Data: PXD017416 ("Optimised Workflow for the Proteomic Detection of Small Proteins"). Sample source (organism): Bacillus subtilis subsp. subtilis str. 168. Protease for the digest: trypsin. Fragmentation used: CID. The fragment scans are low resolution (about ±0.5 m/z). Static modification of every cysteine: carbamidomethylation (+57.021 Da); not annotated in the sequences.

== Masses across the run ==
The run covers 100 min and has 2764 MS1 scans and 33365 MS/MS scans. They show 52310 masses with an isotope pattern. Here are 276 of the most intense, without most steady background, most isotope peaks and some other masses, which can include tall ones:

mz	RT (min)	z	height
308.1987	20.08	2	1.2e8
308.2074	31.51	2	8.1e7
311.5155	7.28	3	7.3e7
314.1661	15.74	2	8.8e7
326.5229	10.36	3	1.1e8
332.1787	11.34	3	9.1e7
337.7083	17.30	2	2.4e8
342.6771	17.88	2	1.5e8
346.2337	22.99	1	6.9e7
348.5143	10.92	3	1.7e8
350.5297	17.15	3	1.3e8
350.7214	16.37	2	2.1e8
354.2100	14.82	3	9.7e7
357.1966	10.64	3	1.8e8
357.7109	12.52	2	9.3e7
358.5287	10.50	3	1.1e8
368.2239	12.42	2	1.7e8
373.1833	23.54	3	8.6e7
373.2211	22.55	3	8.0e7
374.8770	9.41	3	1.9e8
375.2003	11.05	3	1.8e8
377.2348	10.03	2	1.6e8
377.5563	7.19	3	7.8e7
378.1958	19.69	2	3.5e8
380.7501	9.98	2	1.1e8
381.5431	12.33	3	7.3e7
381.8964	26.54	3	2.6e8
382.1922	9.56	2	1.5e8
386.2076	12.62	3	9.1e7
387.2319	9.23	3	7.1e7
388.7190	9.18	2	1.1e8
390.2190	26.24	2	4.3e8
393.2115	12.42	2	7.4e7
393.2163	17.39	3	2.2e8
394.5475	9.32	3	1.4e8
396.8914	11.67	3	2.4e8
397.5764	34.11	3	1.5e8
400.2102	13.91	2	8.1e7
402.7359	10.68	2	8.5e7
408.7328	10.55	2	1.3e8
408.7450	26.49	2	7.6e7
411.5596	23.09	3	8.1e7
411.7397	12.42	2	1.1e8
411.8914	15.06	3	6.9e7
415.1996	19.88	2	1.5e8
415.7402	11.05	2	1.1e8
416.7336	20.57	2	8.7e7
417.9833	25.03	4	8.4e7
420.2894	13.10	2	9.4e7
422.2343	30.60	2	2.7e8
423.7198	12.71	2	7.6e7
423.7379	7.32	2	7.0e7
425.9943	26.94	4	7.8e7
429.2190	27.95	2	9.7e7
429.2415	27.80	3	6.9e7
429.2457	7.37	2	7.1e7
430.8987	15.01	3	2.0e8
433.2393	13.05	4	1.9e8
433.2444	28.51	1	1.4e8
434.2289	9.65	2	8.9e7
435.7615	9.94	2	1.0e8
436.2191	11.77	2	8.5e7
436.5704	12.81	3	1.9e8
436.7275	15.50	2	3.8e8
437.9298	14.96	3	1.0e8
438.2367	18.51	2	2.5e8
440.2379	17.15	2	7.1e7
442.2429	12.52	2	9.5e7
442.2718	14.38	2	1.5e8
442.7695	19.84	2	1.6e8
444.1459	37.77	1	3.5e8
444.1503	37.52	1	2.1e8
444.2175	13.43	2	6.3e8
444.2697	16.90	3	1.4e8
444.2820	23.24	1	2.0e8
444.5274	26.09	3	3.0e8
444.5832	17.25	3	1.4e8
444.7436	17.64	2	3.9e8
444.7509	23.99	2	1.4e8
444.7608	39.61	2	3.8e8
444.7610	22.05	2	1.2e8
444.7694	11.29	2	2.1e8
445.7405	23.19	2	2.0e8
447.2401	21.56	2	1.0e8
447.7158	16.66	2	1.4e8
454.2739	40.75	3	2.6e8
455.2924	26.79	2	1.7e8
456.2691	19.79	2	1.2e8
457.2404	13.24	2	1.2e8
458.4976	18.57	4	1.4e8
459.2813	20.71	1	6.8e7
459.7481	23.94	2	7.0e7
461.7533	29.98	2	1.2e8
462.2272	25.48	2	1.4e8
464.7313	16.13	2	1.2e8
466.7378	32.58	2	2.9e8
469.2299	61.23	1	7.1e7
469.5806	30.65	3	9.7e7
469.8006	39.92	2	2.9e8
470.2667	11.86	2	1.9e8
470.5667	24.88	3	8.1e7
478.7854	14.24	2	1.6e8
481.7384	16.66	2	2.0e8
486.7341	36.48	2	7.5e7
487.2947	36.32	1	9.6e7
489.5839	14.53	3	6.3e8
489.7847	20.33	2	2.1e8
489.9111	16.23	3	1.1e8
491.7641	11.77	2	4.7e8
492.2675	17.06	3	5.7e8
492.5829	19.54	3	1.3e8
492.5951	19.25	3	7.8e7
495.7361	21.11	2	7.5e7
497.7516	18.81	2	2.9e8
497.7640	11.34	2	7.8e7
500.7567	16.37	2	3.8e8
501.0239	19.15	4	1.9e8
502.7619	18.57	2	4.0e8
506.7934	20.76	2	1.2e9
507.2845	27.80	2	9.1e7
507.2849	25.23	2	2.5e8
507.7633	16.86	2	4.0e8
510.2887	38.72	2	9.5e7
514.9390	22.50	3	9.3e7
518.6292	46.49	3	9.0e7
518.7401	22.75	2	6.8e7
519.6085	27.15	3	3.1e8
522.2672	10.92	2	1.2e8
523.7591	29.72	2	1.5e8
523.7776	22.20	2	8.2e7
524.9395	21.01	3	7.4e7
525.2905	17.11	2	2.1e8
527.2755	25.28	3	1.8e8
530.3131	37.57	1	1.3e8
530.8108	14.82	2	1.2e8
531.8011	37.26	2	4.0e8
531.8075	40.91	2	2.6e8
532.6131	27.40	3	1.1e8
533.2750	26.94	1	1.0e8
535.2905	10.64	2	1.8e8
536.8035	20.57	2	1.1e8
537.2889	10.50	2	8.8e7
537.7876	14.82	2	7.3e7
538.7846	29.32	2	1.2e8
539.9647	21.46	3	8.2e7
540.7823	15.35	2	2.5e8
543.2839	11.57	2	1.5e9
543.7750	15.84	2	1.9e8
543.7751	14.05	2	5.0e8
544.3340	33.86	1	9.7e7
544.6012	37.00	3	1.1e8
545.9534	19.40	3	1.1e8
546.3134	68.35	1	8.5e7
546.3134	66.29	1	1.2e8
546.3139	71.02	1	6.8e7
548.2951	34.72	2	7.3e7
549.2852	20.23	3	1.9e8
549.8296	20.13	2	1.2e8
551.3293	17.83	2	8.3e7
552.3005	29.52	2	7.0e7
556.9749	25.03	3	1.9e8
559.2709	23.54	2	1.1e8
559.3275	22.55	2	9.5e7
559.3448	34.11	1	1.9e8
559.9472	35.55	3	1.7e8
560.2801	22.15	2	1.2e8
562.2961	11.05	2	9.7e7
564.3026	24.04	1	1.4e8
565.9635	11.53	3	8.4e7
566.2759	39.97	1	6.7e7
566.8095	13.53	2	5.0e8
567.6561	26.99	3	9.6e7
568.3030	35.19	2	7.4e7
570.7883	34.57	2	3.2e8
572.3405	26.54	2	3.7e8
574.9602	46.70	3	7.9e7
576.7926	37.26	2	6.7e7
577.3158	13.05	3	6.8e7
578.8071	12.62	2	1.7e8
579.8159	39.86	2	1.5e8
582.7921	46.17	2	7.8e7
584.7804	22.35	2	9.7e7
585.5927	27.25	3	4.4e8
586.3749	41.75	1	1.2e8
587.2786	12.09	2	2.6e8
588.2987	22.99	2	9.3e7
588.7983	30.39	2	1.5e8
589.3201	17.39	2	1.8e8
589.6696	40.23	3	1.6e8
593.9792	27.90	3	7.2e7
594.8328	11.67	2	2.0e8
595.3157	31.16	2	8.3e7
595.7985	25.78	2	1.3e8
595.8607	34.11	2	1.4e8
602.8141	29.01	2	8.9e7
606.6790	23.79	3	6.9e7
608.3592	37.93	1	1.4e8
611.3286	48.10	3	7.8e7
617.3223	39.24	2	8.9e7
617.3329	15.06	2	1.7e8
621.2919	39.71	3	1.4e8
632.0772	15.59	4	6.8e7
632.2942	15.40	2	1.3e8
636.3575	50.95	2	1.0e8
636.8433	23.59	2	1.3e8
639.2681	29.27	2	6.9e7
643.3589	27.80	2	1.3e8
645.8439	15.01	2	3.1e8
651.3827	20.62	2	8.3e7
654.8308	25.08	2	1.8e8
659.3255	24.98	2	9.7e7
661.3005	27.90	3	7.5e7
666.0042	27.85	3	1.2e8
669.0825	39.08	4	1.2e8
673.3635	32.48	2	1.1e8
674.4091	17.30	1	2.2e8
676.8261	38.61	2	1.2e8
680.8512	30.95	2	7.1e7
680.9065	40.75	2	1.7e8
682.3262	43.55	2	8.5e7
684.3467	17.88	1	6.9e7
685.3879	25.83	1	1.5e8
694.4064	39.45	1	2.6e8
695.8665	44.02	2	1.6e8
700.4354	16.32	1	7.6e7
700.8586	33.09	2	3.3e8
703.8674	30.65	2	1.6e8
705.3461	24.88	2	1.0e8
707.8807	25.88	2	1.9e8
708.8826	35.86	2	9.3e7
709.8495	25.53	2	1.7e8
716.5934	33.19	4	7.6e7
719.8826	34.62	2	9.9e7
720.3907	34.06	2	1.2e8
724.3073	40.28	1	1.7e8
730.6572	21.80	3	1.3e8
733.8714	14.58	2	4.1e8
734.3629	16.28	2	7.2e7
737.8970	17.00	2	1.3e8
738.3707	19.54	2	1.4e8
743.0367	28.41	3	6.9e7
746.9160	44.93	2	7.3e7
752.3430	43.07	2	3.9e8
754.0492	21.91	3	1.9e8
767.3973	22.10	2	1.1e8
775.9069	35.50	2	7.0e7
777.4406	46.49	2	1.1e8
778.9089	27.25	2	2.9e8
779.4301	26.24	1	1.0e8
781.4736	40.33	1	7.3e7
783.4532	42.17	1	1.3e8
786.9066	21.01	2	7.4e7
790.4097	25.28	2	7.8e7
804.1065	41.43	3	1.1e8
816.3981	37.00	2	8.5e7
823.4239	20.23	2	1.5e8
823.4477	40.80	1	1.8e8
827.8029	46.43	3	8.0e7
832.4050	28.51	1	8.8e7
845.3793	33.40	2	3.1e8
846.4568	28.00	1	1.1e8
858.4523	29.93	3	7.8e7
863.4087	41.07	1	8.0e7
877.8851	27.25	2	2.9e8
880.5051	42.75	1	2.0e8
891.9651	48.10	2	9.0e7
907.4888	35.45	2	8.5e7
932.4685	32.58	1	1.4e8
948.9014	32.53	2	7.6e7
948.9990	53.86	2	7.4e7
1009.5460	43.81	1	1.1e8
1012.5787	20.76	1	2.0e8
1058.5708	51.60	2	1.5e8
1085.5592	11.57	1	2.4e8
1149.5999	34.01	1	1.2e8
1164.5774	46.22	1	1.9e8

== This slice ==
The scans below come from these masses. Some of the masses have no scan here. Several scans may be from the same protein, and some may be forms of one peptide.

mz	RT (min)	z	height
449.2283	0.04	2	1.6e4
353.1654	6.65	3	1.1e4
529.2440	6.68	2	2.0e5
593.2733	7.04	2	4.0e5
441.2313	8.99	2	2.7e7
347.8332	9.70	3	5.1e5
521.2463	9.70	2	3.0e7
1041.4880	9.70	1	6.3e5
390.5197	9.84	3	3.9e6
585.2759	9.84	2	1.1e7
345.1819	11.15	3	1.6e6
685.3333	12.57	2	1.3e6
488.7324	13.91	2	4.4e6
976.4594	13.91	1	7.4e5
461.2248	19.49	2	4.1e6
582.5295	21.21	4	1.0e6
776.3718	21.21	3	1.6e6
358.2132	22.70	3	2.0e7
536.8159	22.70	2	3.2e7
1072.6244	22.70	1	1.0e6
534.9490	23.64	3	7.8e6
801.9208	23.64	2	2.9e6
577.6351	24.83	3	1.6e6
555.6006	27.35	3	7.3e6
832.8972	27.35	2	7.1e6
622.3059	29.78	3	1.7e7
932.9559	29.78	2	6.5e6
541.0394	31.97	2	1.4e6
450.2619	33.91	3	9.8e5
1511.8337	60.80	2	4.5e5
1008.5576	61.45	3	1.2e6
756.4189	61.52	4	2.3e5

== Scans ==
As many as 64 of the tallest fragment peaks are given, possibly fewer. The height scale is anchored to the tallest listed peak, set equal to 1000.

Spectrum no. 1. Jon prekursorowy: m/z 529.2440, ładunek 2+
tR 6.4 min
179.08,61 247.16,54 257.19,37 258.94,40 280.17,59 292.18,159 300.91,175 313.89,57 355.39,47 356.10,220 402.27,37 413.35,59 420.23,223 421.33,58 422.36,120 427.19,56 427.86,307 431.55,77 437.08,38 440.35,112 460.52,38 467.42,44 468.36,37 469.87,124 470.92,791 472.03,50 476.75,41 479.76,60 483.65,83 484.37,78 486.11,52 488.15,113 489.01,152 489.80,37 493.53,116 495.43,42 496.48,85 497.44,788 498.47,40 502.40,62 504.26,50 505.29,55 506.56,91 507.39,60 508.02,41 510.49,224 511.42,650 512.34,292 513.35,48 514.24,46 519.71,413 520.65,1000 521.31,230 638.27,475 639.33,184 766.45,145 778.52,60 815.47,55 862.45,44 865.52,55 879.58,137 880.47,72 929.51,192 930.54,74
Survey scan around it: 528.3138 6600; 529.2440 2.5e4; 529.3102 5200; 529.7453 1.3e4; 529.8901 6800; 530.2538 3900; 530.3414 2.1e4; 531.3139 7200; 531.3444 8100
Ion assignments:
179.08	y1
280.17	y2
427.19	y3
638.27	y5
766.45	y6
929.51	y7
292.18	b2
420.23	b3
778.52	b6
879.58	b7
440.35	b7²⁺
402.27	b3-H2O
862.45	b7-NH3
520.65	parent-H2O²⁺
421.33	b3 iso1
639.33	y5 iso1
880.47	b7 iso1
930.54	y7 iso1
Shortlist:
1) KYKPNM(+15.99)TC (very strong, 99%)
Protein: Transition state regulatory protein AbrB (abrB, P08874)

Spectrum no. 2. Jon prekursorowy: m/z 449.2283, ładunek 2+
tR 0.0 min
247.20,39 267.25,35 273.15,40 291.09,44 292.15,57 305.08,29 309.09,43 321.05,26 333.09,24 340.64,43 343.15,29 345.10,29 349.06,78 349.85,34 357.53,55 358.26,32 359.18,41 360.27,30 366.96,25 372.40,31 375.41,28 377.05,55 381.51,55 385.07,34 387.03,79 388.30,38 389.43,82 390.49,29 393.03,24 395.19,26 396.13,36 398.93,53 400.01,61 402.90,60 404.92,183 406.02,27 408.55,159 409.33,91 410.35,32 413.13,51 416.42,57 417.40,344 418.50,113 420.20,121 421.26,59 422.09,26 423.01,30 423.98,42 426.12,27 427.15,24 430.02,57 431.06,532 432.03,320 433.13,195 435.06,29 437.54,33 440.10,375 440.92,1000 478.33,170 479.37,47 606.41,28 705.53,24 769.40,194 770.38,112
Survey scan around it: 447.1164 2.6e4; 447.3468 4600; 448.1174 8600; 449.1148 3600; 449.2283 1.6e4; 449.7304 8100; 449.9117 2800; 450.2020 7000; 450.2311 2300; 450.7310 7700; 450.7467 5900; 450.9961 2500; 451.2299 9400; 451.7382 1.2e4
Relative to scan 1, this peptide measures about 160.03 Da lighter. The peaks in common include that scan's b2 and b3. Moved by the same mass: scan 1's y3 to 267.25 (y2 here), y5 to 478.33 (y4 here), y7 to 769.40 (y6 here).
Ion assignments:
267.25	y2
478.33	y4
769.40	y6
292.15	b2
420.20	b3
440.10	parent-H2O²⁺
479.37	y4 iso1
770.38	y6 iso1
Shortlist:
1) KYKPNM(+15.99)T (very strong, 99%)
Protein: Transition state regulatory protein AbrB (abrB, P08874)

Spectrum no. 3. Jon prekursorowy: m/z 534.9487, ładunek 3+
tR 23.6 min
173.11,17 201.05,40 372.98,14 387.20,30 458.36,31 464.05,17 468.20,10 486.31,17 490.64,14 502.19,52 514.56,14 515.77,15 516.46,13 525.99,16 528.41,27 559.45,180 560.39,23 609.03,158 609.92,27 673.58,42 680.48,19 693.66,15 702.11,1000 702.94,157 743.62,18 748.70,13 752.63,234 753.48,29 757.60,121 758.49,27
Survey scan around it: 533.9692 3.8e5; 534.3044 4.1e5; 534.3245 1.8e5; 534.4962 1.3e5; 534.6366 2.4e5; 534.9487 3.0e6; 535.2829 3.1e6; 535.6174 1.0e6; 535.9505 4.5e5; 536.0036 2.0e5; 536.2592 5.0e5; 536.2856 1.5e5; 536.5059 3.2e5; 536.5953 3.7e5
Ion assignments:
559.45	y11²⁺
609.03	y12²⁺
673.58	y13²⁺
702.11	y14²⁺
752.63	y15²⁺
502.19	y15³⁺
201.05	b2
387.20	b4
Shortlist:
1) VTGEVSDDNLKLAGGK (strong, 90%)
Protein: Transition state regulatory protein AbrB (abrB, P08874)

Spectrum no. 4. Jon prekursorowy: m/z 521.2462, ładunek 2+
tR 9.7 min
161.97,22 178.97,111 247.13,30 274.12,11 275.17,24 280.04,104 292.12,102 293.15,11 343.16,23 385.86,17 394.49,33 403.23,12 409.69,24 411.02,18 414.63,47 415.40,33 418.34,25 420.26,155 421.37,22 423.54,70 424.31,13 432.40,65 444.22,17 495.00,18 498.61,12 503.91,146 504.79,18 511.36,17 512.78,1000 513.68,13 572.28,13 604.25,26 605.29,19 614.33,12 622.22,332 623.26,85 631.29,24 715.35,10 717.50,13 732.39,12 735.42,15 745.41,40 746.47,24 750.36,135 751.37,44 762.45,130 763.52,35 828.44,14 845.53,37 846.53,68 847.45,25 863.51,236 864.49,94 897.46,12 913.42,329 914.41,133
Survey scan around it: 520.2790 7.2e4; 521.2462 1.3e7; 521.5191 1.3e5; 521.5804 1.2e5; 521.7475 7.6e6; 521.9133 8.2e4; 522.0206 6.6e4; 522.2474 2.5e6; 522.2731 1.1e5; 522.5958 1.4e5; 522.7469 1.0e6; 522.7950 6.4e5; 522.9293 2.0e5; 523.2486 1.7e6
Compared with scan 1, the neutral mass is about 16.00 Da lighter. The peaks in common include that scan's b2, b3, y1 and y2. Shifted by that mass: that scan's b6 to 762.45, b7 to 863.51, y5 to 622.22, y6 to 750.36, y7 to 913.42.
Ion assignments:
178.97	y1
280.04	y2
622.22	y5
750.36	y6
913.42	y7
292.12	b2
420.26	b3
631.29	b5
762.45	b6
863.51	b7
161.97	y1-NH3
604.25	y5-H2O
275.17	b2-NH3
745.41	b6-NH3
845.53	b7-H2O
846.53	b7-NH3
421.37	b3 iso1
623.26	y5 iso1
746.47	b6-NH3 iso1
751.37	y6 iso1
763.52	b6 iso1
847.45	b7-NH3 iso1
864.49	b7 iso1
914.41	y7 iso1
Shortlist:
1) KYKPNMTC (very strong, 99%)
Protein: Transition state regulatory protein AbrB (abrB, P08874)

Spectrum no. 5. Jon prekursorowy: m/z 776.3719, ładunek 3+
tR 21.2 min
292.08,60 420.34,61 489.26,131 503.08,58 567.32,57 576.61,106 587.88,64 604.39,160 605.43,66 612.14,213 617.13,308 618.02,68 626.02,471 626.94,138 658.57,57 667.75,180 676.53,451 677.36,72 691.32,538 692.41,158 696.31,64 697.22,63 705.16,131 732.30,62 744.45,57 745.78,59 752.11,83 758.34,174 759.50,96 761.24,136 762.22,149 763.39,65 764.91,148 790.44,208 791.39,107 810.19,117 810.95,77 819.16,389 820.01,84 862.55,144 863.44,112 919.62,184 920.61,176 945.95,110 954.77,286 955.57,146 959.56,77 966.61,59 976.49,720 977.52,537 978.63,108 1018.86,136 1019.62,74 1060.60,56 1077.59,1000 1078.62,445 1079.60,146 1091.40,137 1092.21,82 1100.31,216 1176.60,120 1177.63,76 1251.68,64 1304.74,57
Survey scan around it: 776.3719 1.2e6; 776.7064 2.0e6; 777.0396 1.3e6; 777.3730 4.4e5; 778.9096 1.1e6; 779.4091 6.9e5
Ion assignments:
489.26	y4
604.39	y5
691.32	y6
790.44	y7
919.62	y8
976.49	y9
1077.59	y10
1176.60	y11
1304.74	y12
954.77	y17²⁺
1018.86	y18²⁺
1100.31	y19²⁺
292.08	b2
420.34	b3
576.61	b9²⁺
626.02	b10²⁺
676.53	b11²⁺
705.16	b12²⁺
819.16	b14²⁺
862.55	b15²⁺
959.56	y9-NH3
1060.60	y10-NH3
744.45	b6-H2O
617.13	b10-H2O²⁺
605.43	y5 iso1
692.41	y6 iso1
791.39	y7 iso1
1078.62	y10 iso1
1177.63	y11 iso1
Shortlist:
1) KYKPNMTCQVTGEVSDDNLK (very strong, 99%)
Protein: Transition state regulatory protein AbrB (abrB, P08874)

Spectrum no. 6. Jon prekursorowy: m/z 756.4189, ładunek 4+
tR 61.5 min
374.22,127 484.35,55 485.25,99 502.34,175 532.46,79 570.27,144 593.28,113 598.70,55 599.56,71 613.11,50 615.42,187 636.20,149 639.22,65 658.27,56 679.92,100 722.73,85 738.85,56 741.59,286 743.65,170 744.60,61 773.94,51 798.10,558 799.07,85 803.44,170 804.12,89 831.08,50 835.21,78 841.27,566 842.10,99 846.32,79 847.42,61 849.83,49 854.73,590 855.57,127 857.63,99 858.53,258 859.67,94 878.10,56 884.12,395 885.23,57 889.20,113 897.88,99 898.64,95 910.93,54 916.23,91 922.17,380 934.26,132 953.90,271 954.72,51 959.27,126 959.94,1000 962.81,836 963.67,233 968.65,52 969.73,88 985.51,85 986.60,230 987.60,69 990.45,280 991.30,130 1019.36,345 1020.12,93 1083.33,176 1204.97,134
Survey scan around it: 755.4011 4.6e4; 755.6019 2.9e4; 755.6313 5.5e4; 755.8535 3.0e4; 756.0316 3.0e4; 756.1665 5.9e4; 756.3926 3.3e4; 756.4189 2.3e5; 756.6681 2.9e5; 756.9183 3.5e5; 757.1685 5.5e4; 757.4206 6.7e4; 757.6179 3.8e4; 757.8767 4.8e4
Ion assignments:
374.22	y3
502.34	y4
615.42	y5
858.53	y7
986.60	y8
613.11	b13²⁺
741.59	b15²⁺
798.10	b16²⁺
854.73	b17²⁺
570.27	b17³⁺
962.81	b19²⁺
1019.36	b20²⁺
1083.33	b21²⁺
1204.97	b23²⁺
841.27	b24³⁺
884.12	b25³⁺
922.17	b26³⁺
959.94	b27³⁺
968.65	y8-H2O
889.20	b18-H2O²⁺
859.67	y7 iso1
987.60	y8 iso1
Shortlist:
1) LAGGKLVLSKEGAEQIISEIQN(+0.98)QLQNLK (weak, 45%)
2) LAGGKLVLSKEGAEQIISEIQNQ(+0.98)LQNLK (weak, 40%)
3) LAGGKLVLSKEGAEQIISEIQ(+0.98)NQLQNLK (very weak, 10%)
The doubt is over which residue is modified.
Protein: Transition state regulatory protein AbrB (abrB, P08874)

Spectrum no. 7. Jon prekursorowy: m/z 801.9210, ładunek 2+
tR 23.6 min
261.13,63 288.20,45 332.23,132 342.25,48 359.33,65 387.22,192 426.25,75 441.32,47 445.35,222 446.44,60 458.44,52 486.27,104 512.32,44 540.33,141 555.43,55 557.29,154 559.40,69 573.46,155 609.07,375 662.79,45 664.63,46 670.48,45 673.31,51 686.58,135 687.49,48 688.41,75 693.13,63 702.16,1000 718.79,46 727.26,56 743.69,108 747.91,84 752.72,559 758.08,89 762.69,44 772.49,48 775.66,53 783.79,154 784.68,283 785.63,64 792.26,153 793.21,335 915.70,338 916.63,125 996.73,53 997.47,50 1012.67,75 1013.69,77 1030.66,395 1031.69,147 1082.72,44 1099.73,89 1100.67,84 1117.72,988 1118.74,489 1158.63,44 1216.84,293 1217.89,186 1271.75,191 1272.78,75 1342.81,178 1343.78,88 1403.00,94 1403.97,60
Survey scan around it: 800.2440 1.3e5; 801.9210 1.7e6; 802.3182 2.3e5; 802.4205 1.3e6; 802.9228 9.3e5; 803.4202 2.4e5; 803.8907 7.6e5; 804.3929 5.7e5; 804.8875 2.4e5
The same neutral mass as scan 3, at another charge and at about the same time. The peaks in common include that scan's b4, y11²⁺, y12²⁺, y14²⁺ and y15²⁺.
Ion assignments:
261.13	y3
332.23	y4
445.35	y5
686.58	y7
915.70	y9
1030.66	y10
1117.72	y11
559.40	y11²⁺
1216.84	y12
609.07	y12²⁺
1403.00	y14
702.16	y14²⁺
752.72	y15²⁺
387.22	b4
486.27	b5
688.41	b7
1158.63	b11
1271.75	b12
1342.81	b13
1099.73	y11-H2O
743.69	y15-H2O²⁺
555.43	b6-H2O
670.48	b7-H2O
359.33	a4
573.46	y6 or b6
793.21	parent-H2O²⁺
446.44	y5 iso1
687.49	y7 iso1
916.63	y9 iso1
1031.69	y10 iso1
1118.74	y11 iso1
1217.89	y12 iso1
1272.78	b12 iso1
1343.78	b13 iso1
1403.97	y14 iso1
Shortlist:
1) VTGEVSDDNLKLAGGK (very strong, 99%)
Protein: Transition state regulatory protein AbrB (abrB, P08874)

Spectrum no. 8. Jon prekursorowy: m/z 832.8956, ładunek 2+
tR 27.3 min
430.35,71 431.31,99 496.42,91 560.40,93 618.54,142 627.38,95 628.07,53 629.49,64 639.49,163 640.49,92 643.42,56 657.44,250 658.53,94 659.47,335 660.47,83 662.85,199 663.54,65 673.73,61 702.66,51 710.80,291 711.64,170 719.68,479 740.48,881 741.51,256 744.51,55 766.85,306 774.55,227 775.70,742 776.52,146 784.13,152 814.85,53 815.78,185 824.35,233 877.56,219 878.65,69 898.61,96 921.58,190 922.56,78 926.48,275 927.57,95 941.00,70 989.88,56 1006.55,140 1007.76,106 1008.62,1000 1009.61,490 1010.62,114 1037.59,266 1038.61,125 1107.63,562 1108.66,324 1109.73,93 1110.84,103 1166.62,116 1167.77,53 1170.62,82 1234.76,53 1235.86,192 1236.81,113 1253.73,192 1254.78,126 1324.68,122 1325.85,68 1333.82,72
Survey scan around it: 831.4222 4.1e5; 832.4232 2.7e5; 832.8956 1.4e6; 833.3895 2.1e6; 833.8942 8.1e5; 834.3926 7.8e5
Ion assignments:
431.31	y4
560.40	y5
659.47	y6
774.55	y7
921.58	y8
1008.62	y9
1107.63	y10
1235.86	y11
618.54	y11²⁺
775.70	y14²⁺
430.35	b4
657.44	b6
744.51	b7
1006.55	b9
1234.76	b11
639.49	b6-H2O
629.49	a6
658.53	b6 iso1
660.47	y6 iso1
922.56	y8 iso1
1009.61	y9 iso1
1108.66	y10 iso1
1236.81	y11 iso1
Shortlist:
1) DEGQKVSFDVEQGAR (very strong, 99%)
Protein: Cold shock protein CspC (cspC, P39158)

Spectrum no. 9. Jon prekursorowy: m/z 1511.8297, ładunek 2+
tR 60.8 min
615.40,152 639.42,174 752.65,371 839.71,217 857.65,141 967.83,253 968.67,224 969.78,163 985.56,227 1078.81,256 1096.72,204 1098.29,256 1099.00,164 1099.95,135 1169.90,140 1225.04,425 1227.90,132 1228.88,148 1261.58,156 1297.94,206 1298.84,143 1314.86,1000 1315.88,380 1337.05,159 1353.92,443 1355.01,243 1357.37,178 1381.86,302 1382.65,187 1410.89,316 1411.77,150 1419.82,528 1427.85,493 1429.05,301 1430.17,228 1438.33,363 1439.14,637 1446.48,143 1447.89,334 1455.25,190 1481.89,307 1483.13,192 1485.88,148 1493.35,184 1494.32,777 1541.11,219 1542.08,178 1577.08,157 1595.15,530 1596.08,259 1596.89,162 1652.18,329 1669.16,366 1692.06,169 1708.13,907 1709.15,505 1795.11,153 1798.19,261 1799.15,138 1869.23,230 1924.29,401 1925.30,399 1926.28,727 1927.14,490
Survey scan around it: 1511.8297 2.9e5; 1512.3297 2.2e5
Ion assignments:
615.40	y5
857.65	y7
985.56	y8
1099.00	y9
1227.90	y10
1314.86	y11
1427.85	y12
1541.11	y13
1669.16	y14
1798.19	y15
1869.23	y16
1926.28	y17
1455.25	y27²⁺
639.42	b7
752.65	b8
839.71	b9
967.83	b10
1096.72	b11
1225.04	b13
1353.92	b14
1481.89	b15
1595.15	b16
1708.13	b17
1795.11	b18
1924.29	b19
1297.94	y11-NH3
1078.81	b11-H2O
1337.05	b14-NH3
1577.08	b16-H2O
1099.95	y9 iso1
1298.84	y11-NH3 iso1
1315.88	y11 iso1
1355.01	b14 iso1
1429.05	y12 iso1
1542.08	y13 iso1
1596.08	b16 iso1
1709.15	b17 iso1
1799.15	y15 iso1
1925.30	b19 iso1
1927.14	y17 iso1
Shortlist:
1) LAGGKLVLSKEGAEQIISEIQNQLQNLK picked at isotope +1 (strong, 90%)
Protein: Transition state regulatory protein AbrB (abrB, P08874)

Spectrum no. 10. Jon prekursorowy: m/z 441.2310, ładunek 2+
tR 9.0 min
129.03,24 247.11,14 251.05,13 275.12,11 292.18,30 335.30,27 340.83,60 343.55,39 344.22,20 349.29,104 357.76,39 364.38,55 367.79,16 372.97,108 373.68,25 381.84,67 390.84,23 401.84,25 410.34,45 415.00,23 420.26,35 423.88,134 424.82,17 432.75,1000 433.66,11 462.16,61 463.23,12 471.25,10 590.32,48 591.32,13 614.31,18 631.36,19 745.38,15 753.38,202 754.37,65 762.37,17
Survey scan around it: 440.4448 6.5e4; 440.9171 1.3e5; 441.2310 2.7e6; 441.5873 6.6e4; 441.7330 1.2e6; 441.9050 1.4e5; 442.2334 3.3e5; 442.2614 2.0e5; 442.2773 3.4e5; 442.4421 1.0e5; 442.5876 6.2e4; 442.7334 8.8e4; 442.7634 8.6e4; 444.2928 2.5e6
Relative to scan 2, the neutral mass is about 15.99 Da lighter. Recurring here: scan 2's b2 and b3. Moved by the same mass: that scan's y4 to 462.16, y6 to 753.38.
Ion assignments:
462.16	y4
590.32	y5
753.38	y6
292.18	b2
420.26	b3
631.36	b5
762.37	b6
463.23	y4 iso1
591.32	y5 iso1
754.37	y6 iso1
Shortlist:
1) KYKPNMT (very strong, 99%)
Protein: Transition state regulatory protein AbrB (abrB, P08874)

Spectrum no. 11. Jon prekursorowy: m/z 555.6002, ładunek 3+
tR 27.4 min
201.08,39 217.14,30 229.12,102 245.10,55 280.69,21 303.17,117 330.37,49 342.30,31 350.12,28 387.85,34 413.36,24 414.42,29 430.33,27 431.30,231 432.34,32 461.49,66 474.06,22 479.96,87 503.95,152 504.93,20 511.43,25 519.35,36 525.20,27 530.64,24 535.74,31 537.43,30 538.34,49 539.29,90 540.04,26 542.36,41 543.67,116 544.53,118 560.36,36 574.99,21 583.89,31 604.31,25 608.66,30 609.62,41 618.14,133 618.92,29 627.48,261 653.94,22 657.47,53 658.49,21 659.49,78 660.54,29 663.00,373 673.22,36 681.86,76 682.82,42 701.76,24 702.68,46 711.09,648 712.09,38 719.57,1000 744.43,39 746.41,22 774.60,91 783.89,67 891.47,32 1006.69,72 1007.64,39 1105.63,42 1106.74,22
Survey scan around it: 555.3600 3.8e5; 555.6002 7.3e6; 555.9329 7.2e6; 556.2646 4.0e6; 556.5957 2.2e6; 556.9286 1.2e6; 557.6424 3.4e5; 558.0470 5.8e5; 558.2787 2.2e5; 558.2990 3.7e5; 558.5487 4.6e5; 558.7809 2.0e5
Same neutral mass as scan 8, in a different charge state and at about the same time. Shared peaks include scan 8's b4, b6, b7, b9, y4, y5, y6 and y7.
Ion assignments:
303.17	y3
431.30	y4
560.36	y5
659.49	y6
774.60	y7
387.85	y7²⁺
461.49	y8²⁺
711.09	y13²⁺
245.10	b2
430.33	b4
657.47	b6
744.43	b7
891.47	b8
1006.69	b9
503.95	b9²⁺
1105.63	b10
618.14	b11²⁺
229.12	y2-NH3
542.36	y5-H2O
544.53	b10-H2O²⁺
217.14	a2
432.34	y4 iso1
658.49	b6 iso1
660.54	y6 iso1
1007.64	b9 iso1
1106.74	b10 iso1
Shortlist:
1) DEGQKVSFDVEQGAR (very strong, 99%)
Protein: Cold shock protein CspC (cspC, P39158)

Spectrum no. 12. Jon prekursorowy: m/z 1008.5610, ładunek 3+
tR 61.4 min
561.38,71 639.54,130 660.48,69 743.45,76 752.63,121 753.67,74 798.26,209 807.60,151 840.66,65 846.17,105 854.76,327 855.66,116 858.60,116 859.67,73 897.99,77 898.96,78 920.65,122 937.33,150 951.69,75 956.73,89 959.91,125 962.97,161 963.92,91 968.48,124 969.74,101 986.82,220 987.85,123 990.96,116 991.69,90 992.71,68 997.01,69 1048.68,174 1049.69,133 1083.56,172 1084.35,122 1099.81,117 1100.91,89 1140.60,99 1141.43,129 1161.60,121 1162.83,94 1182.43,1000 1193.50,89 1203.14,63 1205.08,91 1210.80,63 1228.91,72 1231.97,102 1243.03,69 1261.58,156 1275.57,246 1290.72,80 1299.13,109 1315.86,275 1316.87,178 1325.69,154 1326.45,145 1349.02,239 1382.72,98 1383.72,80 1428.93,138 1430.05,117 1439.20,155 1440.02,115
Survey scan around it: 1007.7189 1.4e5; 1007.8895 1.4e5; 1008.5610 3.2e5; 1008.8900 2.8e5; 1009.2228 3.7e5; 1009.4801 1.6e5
Ion assignments:
743.45	y6
858.60	y7
986.82	y8
1099.81	y9
1228.91	y10
1315.86	y11
1428.93	y12
1193.50	y21²⁺
1243.03	y22²⁺
639.54	b7
752.63	b8
854.76	b17²⁺
898.96	b18²⁺
1141.43	b22²⁺
840.66	y7-H2O
1210.80	y10-H2O
846.17	b17-H2O²⁺
753.67	b8 iso1
859.67	y7 iso1
987.85	y8 iso1
1100.91	y9 iso1
1316.87	y11 iso1
1430.05	y12 iso1
Shortlist:
1) LAGGKLVLSKEGAEQ(+0.98)IISEIQN(+0.98)QLQNLK (very weak, 35%)
2) LAGGKLVLSKEGAEQ(+0.98)IISEIQNQ(+0.98)LQNLK (very weak, 20%)
3) LAGGKLVLSKEGAEQ(+0.98)IISEIQNQLQ(+0.98)NLK (very weak, 5%)
4) LAGGKLVLSKEGAEQ(+0.98)IISEIQNQLQN(+0.98)LK (very weak, 5%)
5) another sequence or form (very weak, 35%)
The doubt is over which residue is modified.
Protein: Transition state regulatory protein AbrB (abrB, P08874), if the peptide is right

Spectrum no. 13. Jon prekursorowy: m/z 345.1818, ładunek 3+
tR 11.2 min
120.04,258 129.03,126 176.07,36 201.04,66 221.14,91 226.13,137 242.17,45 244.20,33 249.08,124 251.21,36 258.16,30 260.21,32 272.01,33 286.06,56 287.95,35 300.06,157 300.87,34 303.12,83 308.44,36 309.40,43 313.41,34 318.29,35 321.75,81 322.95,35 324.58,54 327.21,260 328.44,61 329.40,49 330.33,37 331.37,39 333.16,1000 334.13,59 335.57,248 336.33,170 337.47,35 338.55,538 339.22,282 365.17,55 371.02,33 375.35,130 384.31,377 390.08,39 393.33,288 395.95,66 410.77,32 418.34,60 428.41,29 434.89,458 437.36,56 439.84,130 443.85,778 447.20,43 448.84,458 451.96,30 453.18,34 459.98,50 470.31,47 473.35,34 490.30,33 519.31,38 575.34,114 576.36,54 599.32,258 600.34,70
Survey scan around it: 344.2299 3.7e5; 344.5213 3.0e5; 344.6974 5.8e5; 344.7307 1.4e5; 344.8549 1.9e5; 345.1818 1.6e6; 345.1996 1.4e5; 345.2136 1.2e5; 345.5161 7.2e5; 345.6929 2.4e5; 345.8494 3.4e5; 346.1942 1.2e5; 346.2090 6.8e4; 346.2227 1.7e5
Ion assignments: nothing assigned
Shortlist: none found

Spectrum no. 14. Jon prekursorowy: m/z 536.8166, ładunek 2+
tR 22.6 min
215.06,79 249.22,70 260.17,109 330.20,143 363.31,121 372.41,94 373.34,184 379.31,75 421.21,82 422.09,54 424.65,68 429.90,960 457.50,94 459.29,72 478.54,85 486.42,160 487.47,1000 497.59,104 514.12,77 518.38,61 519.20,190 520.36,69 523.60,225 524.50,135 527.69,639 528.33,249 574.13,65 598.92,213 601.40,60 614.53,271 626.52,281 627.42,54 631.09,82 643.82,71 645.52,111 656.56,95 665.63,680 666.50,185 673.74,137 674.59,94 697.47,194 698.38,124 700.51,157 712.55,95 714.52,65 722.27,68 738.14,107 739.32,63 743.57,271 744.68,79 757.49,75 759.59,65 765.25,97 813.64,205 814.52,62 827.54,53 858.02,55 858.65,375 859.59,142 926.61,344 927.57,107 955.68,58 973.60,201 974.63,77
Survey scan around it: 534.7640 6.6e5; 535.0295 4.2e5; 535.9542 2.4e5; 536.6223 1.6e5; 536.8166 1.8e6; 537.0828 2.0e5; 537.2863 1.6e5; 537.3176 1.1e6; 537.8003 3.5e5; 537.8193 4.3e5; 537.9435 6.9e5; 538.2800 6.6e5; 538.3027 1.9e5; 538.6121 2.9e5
Ion assignments:
260.17	y2
373.34	y3
486.42	y4
614.53	y5
743.57	y6
372.41	y6²⁺
858.65	y7
429.90	y7²⁺
973.60	y8
487.47	y8²⁺
215.06	b2
330.20	b3
459.29	b4
700.51	b6
813.64	b7
926.61	b8
955.68	y8-H2O
527.69	parent-H2O²⁺
744.68	y6 iso1
814.52	b7 iso1
859.59	y7 iso1
927.57	b8 iso1
974.63	y8 iso1
Shortlist:
1) VDDEKIILK (very strong, 99%)
Protein: Transition state regulatory protein AbrB (abrB, P08874)

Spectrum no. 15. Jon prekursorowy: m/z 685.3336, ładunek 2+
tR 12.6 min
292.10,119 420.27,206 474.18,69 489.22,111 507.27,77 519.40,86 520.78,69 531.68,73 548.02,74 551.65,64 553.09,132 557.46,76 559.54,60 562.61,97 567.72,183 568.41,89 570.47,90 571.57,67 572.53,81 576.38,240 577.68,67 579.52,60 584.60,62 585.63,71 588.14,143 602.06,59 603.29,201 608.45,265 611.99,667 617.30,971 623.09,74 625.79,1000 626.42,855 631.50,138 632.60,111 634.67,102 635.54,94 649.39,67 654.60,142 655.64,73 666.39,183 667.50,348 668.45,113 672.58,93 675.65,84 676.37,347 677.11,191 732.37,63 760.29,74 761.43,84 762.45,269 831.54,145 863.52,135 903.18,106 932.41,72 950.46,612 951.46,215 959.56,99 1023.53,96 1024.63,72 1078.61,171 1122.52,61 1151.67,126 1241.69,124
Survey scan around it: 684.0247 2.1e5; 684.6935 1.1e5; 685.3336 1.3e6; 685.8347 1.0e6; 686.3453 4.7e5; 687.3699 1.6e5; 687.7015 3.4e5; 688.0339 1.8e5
Relative to scan 4, this peptide measures about 328.17 Da heavier. Recurring here: that scan's b3, b5, b6 and b7. Moved by the same mass: that scan's y1 to 507.27 (y4 here), y2 to 608.45 (y5 here), y5 to 950.46 (y8 here), y6 to 1078.61 (y9 here), y7 to 1241.69 (y10 here).
Ion assignments:
507.27	y4
608.45	y5
950.46	y8
1078.61	y9
1241.69	y10
420.27	b3
631.50	b5
762.45	b6
863.52	b7
1023.53	b8
1151.67	b9
576.38	b9²⁺
625.79	b10²⁺
932.41	y8-H2O
676.37	parent-H2O²⁺
951.46	y8 iso1
1024.63	b8 iso1
Shortlist:
1) KYKPNMTCQVT (very strong, 99%)
Protein: Transition state regulatory protein AbrB (abrB, P08874)

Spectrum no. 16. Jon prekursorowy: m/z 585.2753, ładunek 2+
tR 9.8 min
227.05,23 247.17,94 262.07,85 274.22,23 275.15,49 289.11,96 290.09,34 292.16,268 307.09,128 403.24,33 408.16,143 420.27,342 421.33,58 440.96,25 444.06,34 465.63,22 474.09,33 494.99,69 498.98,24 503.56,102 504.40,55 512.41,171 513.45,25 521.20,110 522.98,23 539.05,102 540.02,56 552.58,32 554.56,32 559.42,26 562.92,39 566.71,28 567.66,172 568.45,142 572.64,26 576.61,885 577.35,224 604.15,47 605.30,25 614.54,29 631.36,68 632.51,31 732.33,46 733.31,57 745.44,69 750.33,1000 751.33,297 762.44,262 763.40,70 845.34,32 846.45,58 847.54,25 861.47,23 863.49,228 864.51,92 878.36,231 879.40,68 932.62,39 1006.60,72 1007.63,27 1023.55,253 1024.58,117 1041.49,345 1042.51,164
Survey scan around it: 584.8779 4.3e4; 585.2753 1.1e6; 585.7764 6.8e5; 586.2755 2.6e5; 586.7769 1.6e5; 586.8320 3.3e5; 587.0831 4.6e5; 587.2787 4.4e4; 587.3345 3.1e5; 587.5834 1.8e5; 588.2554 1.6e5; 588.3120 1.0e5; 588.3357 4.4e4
Relative to scan 4, this peptide measures about 128.06 Da heavier. Shared peaks include that scan's b2, b3, b5, b6 and b7. Shifted by that mass: scan 4's y1 to 307.09 (y2 here), y2 to 408.16 (y3 here), y5 to 750.33 (y6 here), y6 to 878.36 (y7 here), y7 to 1041.49 (y8 here).
Ion assignments:
307.09	y2
408.16	y3
539.05	y4
750.33	y6
878.36	y7
1041.49	y8
292.16	b2
420.27	b3
631.36	b5
762.44	b6
863.49	b7
1023.55	b8
289.11	y2-H2O
732.33	y6-H2O
733.31	y6-NH3
861.47	y7-NH3
274.22	b2-H2O
275.15	b2-NH3
403.24	b3-NH3
745.44	b6-NH3
846.45	b7-NH3
512.41	b8²⁺ or y8-H2O²⁺
521.20	y4-H2O or y8²⁺
576.61	parent-H2O²⁺
421.33	b3 iso1
632.51	b5 iso1
751.33	y6 iso1
763.40	b6 iso1
847.54	b7-NH3 iso1
864.51	b7 iso1
879.40	y7 iso1
1024.58	b8 iso1
1042.51	y8 iso1
Shortlist:
1) KYKPNMTCQ (very strong, 99%)
Protein: Transition state regulatory protein AbrB (abrB, P08874)

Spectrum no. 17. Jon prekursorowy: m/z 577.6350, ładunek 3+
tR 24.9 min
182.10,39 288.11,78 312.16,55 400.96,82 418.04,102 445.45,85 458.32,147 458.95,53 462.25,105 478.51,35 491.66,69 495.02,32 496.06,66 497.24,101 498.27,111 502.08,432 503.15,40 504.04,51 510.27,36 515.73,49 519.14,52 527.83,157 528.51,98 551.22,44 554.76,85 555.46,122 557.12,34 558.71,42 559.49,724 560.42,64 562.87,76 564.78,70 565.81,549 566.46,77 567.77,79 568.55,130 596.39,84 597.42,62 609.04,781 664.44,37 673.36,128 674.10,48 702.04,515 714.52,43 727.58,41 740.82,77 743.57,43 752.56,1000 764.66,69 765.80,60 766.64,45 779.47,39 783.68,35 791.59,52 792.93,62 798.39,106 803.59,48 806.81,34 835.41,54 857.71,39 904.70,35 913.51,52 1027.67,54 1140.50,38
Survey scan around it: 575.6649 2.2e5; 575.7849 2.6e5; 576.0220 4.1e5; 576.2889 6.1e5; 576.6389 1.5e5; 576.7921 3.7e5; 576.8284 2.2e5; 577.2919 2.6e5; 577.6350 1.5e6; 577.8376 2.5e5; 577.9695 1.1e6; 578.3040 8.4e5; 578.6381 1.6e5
Relative to scan 7, the neutral mass is about 128.06 Da heavier. Shared peaks include that scan's y5, y11²⁺, y12²⁺, y14²⁺ and y15²⁺.
Ion assignments:
445.45	y5
400.96	y8²⁺
458.32	y9²⁺
515.73	y10²⁺
559.49	y11²⁺
609.04	y12²⁺
702.04	y14²⁺
752.56	y15²⁺
502.08	y15³⁺
555.46	y6-H2O
312.16	b3-NH3
497.24	b5-H2O
498.27	b5-NH3
596.39	b6-H2O
798.39	b8-H2O
1140.50	b11-H2O
673.36	y13²⁺ or a7
Shortlist:
1) QVTGEVSDDNLKLAGGK (very strong, 99%)
Protein: Transition state regulatory protein AbrB (abrB, P08874)

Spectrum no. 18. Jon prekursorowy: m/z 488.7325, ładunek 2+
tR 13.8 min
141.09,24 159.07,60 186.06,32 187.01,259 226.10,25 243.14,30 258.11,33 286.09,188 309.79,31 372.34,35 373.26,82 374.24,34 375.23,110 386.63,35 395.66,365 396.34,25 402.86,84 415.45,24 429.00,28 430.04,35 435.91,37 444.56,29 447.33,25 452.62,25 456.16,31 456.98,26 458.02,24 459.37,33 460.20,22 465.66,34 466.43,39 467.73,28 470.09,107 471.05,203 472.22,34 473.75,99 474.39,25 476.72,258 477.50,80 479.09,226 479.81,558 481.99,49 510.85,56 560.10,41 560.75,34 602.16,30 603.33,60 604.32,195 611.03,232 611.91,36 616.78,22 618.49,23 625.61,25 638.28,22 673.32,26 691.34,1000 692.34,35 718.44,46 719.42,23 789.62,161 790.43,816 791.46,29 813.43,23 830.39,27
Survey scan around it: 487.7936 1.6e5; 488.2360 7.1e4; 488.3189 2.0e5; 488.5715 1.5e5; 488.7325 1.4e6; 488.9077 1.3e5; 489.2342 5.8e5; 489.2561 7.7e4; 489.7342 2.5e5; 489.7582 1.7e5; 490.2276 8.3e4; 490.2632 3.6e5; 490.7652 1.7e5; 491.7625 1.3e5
Against scan 5, the neutral mass is about 1350.64 Da lighter. Recurring here: scan 5's y5, y6 and y7.
Ion assignments:
604.32	y5
691.34	y6
790.43	y7
395.66	y7²⁺
187.01	b2
286.09	b3
373.26	b4
603.33	b6
830.39	b8
673.32	y6-H2O
470.09	b5-H2O
813.43	b8-NH3
159.07	a2
258.11	a3
479.81	parent-H2O²⁺
692.34	y6 iso1
791.46	y7 iso1
Shortlist:
1) GEVSDDNLK (very strong, 99%)
Protein: Transition state regulatory protein AbrB (abrB, P08874)

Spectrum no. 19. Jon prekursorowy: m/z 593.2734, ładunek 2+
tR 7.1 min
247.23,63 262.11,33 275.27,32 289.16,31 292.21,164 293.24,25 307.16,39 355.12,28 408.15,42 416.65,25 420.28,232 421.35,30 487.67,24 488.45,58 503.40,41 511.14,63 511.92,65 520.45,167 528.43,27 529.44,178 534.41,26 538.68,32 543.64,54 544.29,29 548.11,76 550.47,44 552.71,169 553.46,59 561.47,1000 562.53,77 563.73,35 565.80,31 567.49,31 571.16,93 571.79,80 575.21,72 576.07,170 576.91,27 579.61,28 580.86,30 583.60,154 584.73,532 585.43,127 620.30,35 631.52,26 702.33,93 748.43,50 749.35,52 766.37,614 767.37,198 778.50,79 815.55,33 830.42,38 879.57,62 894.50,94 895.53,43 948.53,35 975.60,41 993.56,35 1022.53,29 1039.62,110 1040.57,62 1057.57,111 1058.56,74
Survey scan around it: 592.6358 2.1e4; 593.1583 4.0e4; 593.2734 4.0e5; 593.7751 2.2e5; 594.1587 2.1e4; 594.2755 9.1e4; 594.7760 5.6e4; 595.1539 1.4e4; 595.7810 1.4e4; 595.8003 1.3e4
Relative to scan 16, this peptide measures about 16.00 Da heavier. The peaks in common include that scan's b2, b3, b5, y2 and y3. Moved by the same mass: scan 16's b6 to 778.50, b7 to 879.57, b8 to 1039.62, y6 to 766.37, y7 to 894.50.
Ion assignments:
307.16	y2
408.15	y3
766.37	y6
894.50	y7
1057.57	y8
529.44	y8²⁺
292.21	b2
420.28	b3
631.52	b5
778.50	b6
879.57	b7
1039.62	b8
289.16	y2-H2O
748.43	y6-H2O
749.35	y6-NH3
275.27	b2-NH3
1022.53	b8-NH3
520.45	b8²⁺ or y8-H2O²⁺
584.73	parent-H2O²⁺
421.35	b3 iso1
767.37	y6 iso1
895.53	y7 iso1
1058.56	y8 iso1
Shortlist:
1) KYKPNM(+15.99)TCQ (very strong, 99%)
Protein: Transition state regulatory protein AbrB (abrB, P08874)

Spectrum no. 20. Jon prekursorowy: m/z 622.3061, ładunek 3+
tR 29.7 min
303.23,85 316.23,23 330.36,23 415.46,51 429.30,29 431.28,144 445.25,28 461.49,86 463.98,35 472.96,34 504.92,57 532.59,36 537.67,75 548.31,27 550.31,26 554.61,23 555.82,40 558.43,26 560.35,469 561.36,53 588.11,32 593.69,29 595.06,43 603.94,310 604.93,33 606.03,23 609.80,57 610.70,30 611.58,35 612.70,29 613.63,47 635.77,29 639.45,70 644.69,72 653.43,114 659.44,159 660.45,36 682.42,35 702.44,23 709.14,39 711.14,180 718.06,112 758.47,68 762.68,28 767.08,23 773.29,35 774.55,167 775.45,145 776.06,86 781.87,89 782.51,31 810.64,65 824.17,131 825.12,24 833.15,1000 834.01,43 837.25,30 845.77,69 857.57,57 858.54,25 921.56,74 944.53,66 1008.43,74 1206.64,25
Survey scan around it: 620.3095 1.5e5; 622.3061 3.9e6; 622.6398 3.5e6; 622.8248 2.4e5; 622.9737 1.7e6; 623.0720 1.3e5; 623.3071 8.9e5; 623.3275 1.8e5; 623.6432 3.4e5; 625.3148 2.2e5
Relative to scan 11, this peptide measures about 200.12 Da heavier. The peaks in common include scan 11's y3, y4, y5, y6, y7, y8²⁺ and y13²⁺. Moved by the same mass, divided by the ion's charge: scan 11's b2 to 445.25 (b4 here), b6 to 857.57 (b8 here), b7 to 944.53 (b9 here), b9 to 1206.64 (b11 here), b9²⁺ to 603.94 (b11²⁺ here).
Ion assignments:
303.23	y3
431.28	y4
560.35	y5
659.44	y6
774.55	y7
921.56	y8
461.49	y8²⁺
504.92	y9²⁺
682.42	y12²⁺
711.14	y13²⁺
833.15	y15²⁺
316.23	b3
445.25	b4
758.47	b7
857.57	b8
429.30	b8²⁺
944.53	b9
472.96	b9²⁺
1206.64	b11
603.94	b11²⁺
653.43	b12²⁺
718.06	b13²⁺
781.87	b14²⁺
810.64	b15²⁺
824.17	y15-H2O²⁺
561.36	y5 iso1
660.45	y6 iso1
858.54	b8 iso1
Shortlist:
1) SLDEGQKVSFDVEQGAR (very strong, 99%)
Protein: Cold shock protein CspC (cspC, P39158)

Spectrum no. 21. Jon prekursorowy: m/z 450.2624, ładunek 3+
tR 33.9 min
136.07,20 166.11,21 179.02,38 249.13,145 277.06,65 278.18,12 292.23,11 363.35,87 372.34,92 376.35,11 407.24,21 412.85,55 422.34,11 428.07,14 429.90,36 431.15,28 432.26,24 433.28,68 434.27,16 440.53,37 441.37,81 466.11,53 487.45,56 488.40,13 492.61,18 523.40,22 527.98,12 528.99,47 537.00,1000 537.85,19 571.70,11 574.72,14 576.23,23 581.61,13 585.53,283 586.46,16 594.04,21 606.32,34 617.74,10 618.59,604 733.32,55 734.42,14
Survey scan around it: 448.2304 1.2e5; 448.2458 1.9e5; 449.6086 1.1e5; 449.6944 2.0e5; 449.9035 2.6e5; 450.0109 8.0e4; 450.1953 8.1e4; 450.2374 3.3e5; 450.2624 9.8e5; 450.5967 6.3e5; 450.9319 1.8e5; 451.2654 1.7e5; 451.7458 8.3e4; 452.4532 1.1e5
Compared with scan 14, the neutral mass is about 276.15 Da heavier. The peaks in common include that scan's y6²⁺, y7²⁺ and y8²⁺. Shifted by that mass: scan 14's b3 to 606.32 (b5 here).
Ion assignments:
372.34	y6²⁺
429.90	y7²⁺
487.45	y8²⁺
537.00	y9²⁺
618.59	y10²⁺
277.06	b2
606.32	b5
363.35	y6-H2O²⁺
249.13	a2
136.07	Y immonium
Shortlist:
1) IYVDDEKIILK (very strong, 99%)
Protein: Transition state regulatory protein AbrB (abrB, P08874)

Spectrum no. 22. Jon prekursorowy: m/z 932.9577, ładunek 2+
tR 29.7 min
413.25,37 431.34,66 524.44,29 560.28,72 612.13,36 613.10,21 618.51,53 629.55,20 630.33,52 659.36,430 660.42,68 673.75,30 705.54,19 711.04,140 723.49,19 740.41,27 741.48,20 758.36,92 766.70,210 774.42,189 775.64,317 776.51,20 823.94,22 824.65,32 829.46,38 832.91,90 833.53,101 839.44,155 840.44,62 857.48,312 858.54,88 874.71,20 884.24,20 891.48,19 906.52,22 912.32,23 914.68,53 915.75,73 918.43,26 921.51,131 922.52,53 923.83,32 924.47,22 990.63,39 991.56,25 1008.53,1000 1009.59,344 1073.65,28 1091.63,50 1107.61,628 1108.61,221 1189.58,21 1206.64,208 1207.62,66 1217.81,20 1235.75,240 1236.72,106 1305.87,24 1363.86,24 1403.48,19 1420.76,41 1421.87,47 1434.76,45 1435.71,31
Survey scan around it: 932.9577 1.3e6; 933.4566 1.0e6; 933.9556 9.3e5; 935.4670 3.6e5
Same neutral mass as scan 20, in a different charge state and at about the same time. The peaks in common include scan 20's b11, y4, y5, y6, y7, y8, y13²⁺ and y15²⁺.
Ion assignments:
431.34	y4
560.28	y5
659.36	y6
774.42	y7
921.51	y8
1008.53	y9
1107.61	y10
1235.75	y11
618.51	y11²⁺
1363.86	y12
1420.76	y13
711.04	y13²⁺
775.64	y14²⁺
832.91	y15²⁺
630.33	b6
758.36	b7
857.48	b8
1091.63	b10
1206.64	b11
1434.76	b13
413.25	y4-H2O
766.70	y14-H2O²⁺
740.41	b7-H2O
839.44	b8-H2O
1073.65	b10-H2O
1189.58	b11-NH3
829.46	a8
660.42	y6 iso1
858.54	b8 iso1
922.52	y8 iso1
1009.59	y9 iso1
1108.61	y10 iso1
1207.62	b11 iso1
1236.72	y11 iso1
1435.71	b13 iso1
Shortlist:
1) SLDEGQKVSFDVEQGAR (very strong, 99%)
Protein: Cold shock protein CspC (cspC, P39158)

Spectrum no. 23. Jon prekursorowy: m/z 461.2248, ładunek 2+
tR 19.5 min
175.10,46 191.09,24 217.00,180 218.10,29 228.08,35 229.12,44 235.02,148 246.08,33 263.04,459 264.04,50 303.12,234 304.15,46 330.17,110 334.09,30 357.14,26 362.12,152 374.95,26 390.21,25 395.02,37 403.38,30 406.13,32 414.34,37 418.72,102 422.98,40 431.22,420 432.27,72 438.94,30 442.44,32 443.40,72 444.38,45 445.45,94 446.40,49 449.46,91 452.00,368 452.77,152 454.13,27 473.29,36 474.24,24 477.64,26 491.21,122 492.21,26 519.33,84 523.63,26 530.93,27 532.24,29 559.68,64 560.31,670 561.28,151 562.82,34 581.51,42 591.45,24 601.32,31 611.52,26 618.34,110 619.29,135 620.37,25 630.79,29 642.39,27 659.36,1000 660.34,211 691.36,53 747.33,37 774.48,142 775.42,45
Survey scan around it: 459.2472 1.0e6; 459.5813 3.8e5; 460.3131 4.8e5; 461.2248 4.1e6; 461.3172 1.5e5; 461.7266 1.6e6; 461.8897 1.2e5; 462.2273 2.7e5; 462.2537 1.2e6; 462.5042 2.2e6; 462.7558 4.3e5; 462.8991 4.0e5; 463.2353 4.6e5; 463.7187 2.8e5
Compared with scan 8, the neutral mass is about 743.34 Da lighter. The peaks in common include that scan's y4, y5, y6 and y7. Moved by the same mass: that scan's b9 to 263.04 (b2 here), b11 to 491.21 (b4 here).
Ion assignments:
175.10	y1
303.12	y3
431.22	y4
560.31	y5
659.36	y6
330.17	y6²⁺
774.48	y7
263.04	b2
362.12	b3
491.21	b4
619.29	b5
747.33	b7
229.12	y2-NH3
473.29	b4-H2O
601.32	b5-H2O
235.02	a2
334.09	a3
452.00	parent-H2O²⁺
432.27	y4 iso1
492.21	b4 iso1
561.28	y5 iso1
620.37	b5 iso1
660.34	y6 iso1
775.42	y7 iso1
Shortlist:
1) FDVEQGAR (very strong, 99%)
Protein: Cold shock protein CspC (cspC, P39158)

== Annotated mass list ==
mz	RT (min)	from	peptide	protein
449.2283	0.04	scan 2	KYKPNM(+15.99)T	abrB
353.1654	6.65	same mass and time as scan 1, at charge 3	KYKPNM(+15.99)TC	abrB
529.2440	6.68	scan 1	KYKPNM(+15.99)TC	abrB
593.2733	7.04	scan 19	KYKPNM(+15.99)TCQ	abrB
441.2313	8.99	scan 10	KYKPNMT	abrB
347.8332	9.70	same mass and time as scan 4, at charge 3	KYKPNMTC	abrB
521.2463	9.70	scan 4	KYKPNMTC	abrB
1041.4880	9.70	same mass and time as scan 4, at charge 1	KYKPNMTC	abrB
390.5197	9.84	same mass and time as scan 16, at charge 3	KYKPNMTCQ	abrB
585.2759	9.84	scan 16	KYKPNMTCQ	abrB
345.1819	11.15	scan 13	unknown	-
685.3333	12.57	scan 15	KYKPNMTCQVT	abrB
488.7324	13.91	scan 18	GEVSDDNLK	abrB
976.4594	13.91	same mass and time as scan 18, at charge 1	GEVSDDNLK	abrB
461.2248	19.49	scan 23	FDVEQGAR	cspC
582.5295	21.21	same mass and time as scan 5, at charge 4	KYKPNMTCQVTGEVSDDNLK	abrB
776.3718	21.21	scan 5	KYKPNMTCQVTGEVSDDNLK	abrB
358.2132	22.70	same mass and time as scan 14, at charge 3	VDDEKIILK	abrB
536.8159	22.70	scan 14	VDDEKIILK	abrB
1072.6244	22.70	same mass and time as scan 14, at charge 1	VDDEKIILK	abrB
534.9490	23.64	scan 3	VTGEVSDDNLKLAGGK	abrB
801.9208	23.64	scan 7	VTGEVSDDNLKLAGGK	abrB
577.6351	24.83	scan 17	QVTGEVSDDNLKLAGGK	abrB
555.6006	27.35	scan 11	DEGQKVSFDVEQGAR	cspC
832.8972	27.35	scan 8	DEGQKVSFDVEQGAR	cspC
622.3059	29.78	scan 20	SLDEGQKVSFDVEQGAR	cspC
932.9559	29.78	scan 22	SLDEGQKVSFDVEQGAR	cspC
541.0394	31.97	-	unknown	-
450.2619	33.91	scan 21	IYVDDEKIILK	abrB
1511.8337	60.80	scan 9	LAGGKLVLSKEGAEQIISEIQNQLQNLK picked at isotope +1	abrB
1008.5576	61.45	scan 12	LAGGKLVLSKEGAEQ(+0.98)IISEIQN(+0.98)QLQNLK (only a guess)	abrB, if the peptide is right
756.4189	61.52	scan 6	LAGGKLVLSKEGAEQIISEIQN(+0.98)QLQNLK (site uncertain)	abrB

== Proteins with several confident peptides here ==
- Scans 1, 2, 3, 4, 5, 6, 7, 9, 10, 14, 15, 16, 17, 18, 19 and 21: 11 peptides of Transition state regulatory protein AbrB (abrB, P08874). These scans cover residues 38-96 of its 96 residues. Scan 12 may belong here too.
- Scans 8, 11, 20, 22 and 23: 3 peptides of Cold shock protein CspC (cspC, P39158). These scans cover residues 40-56 of its 66 residues.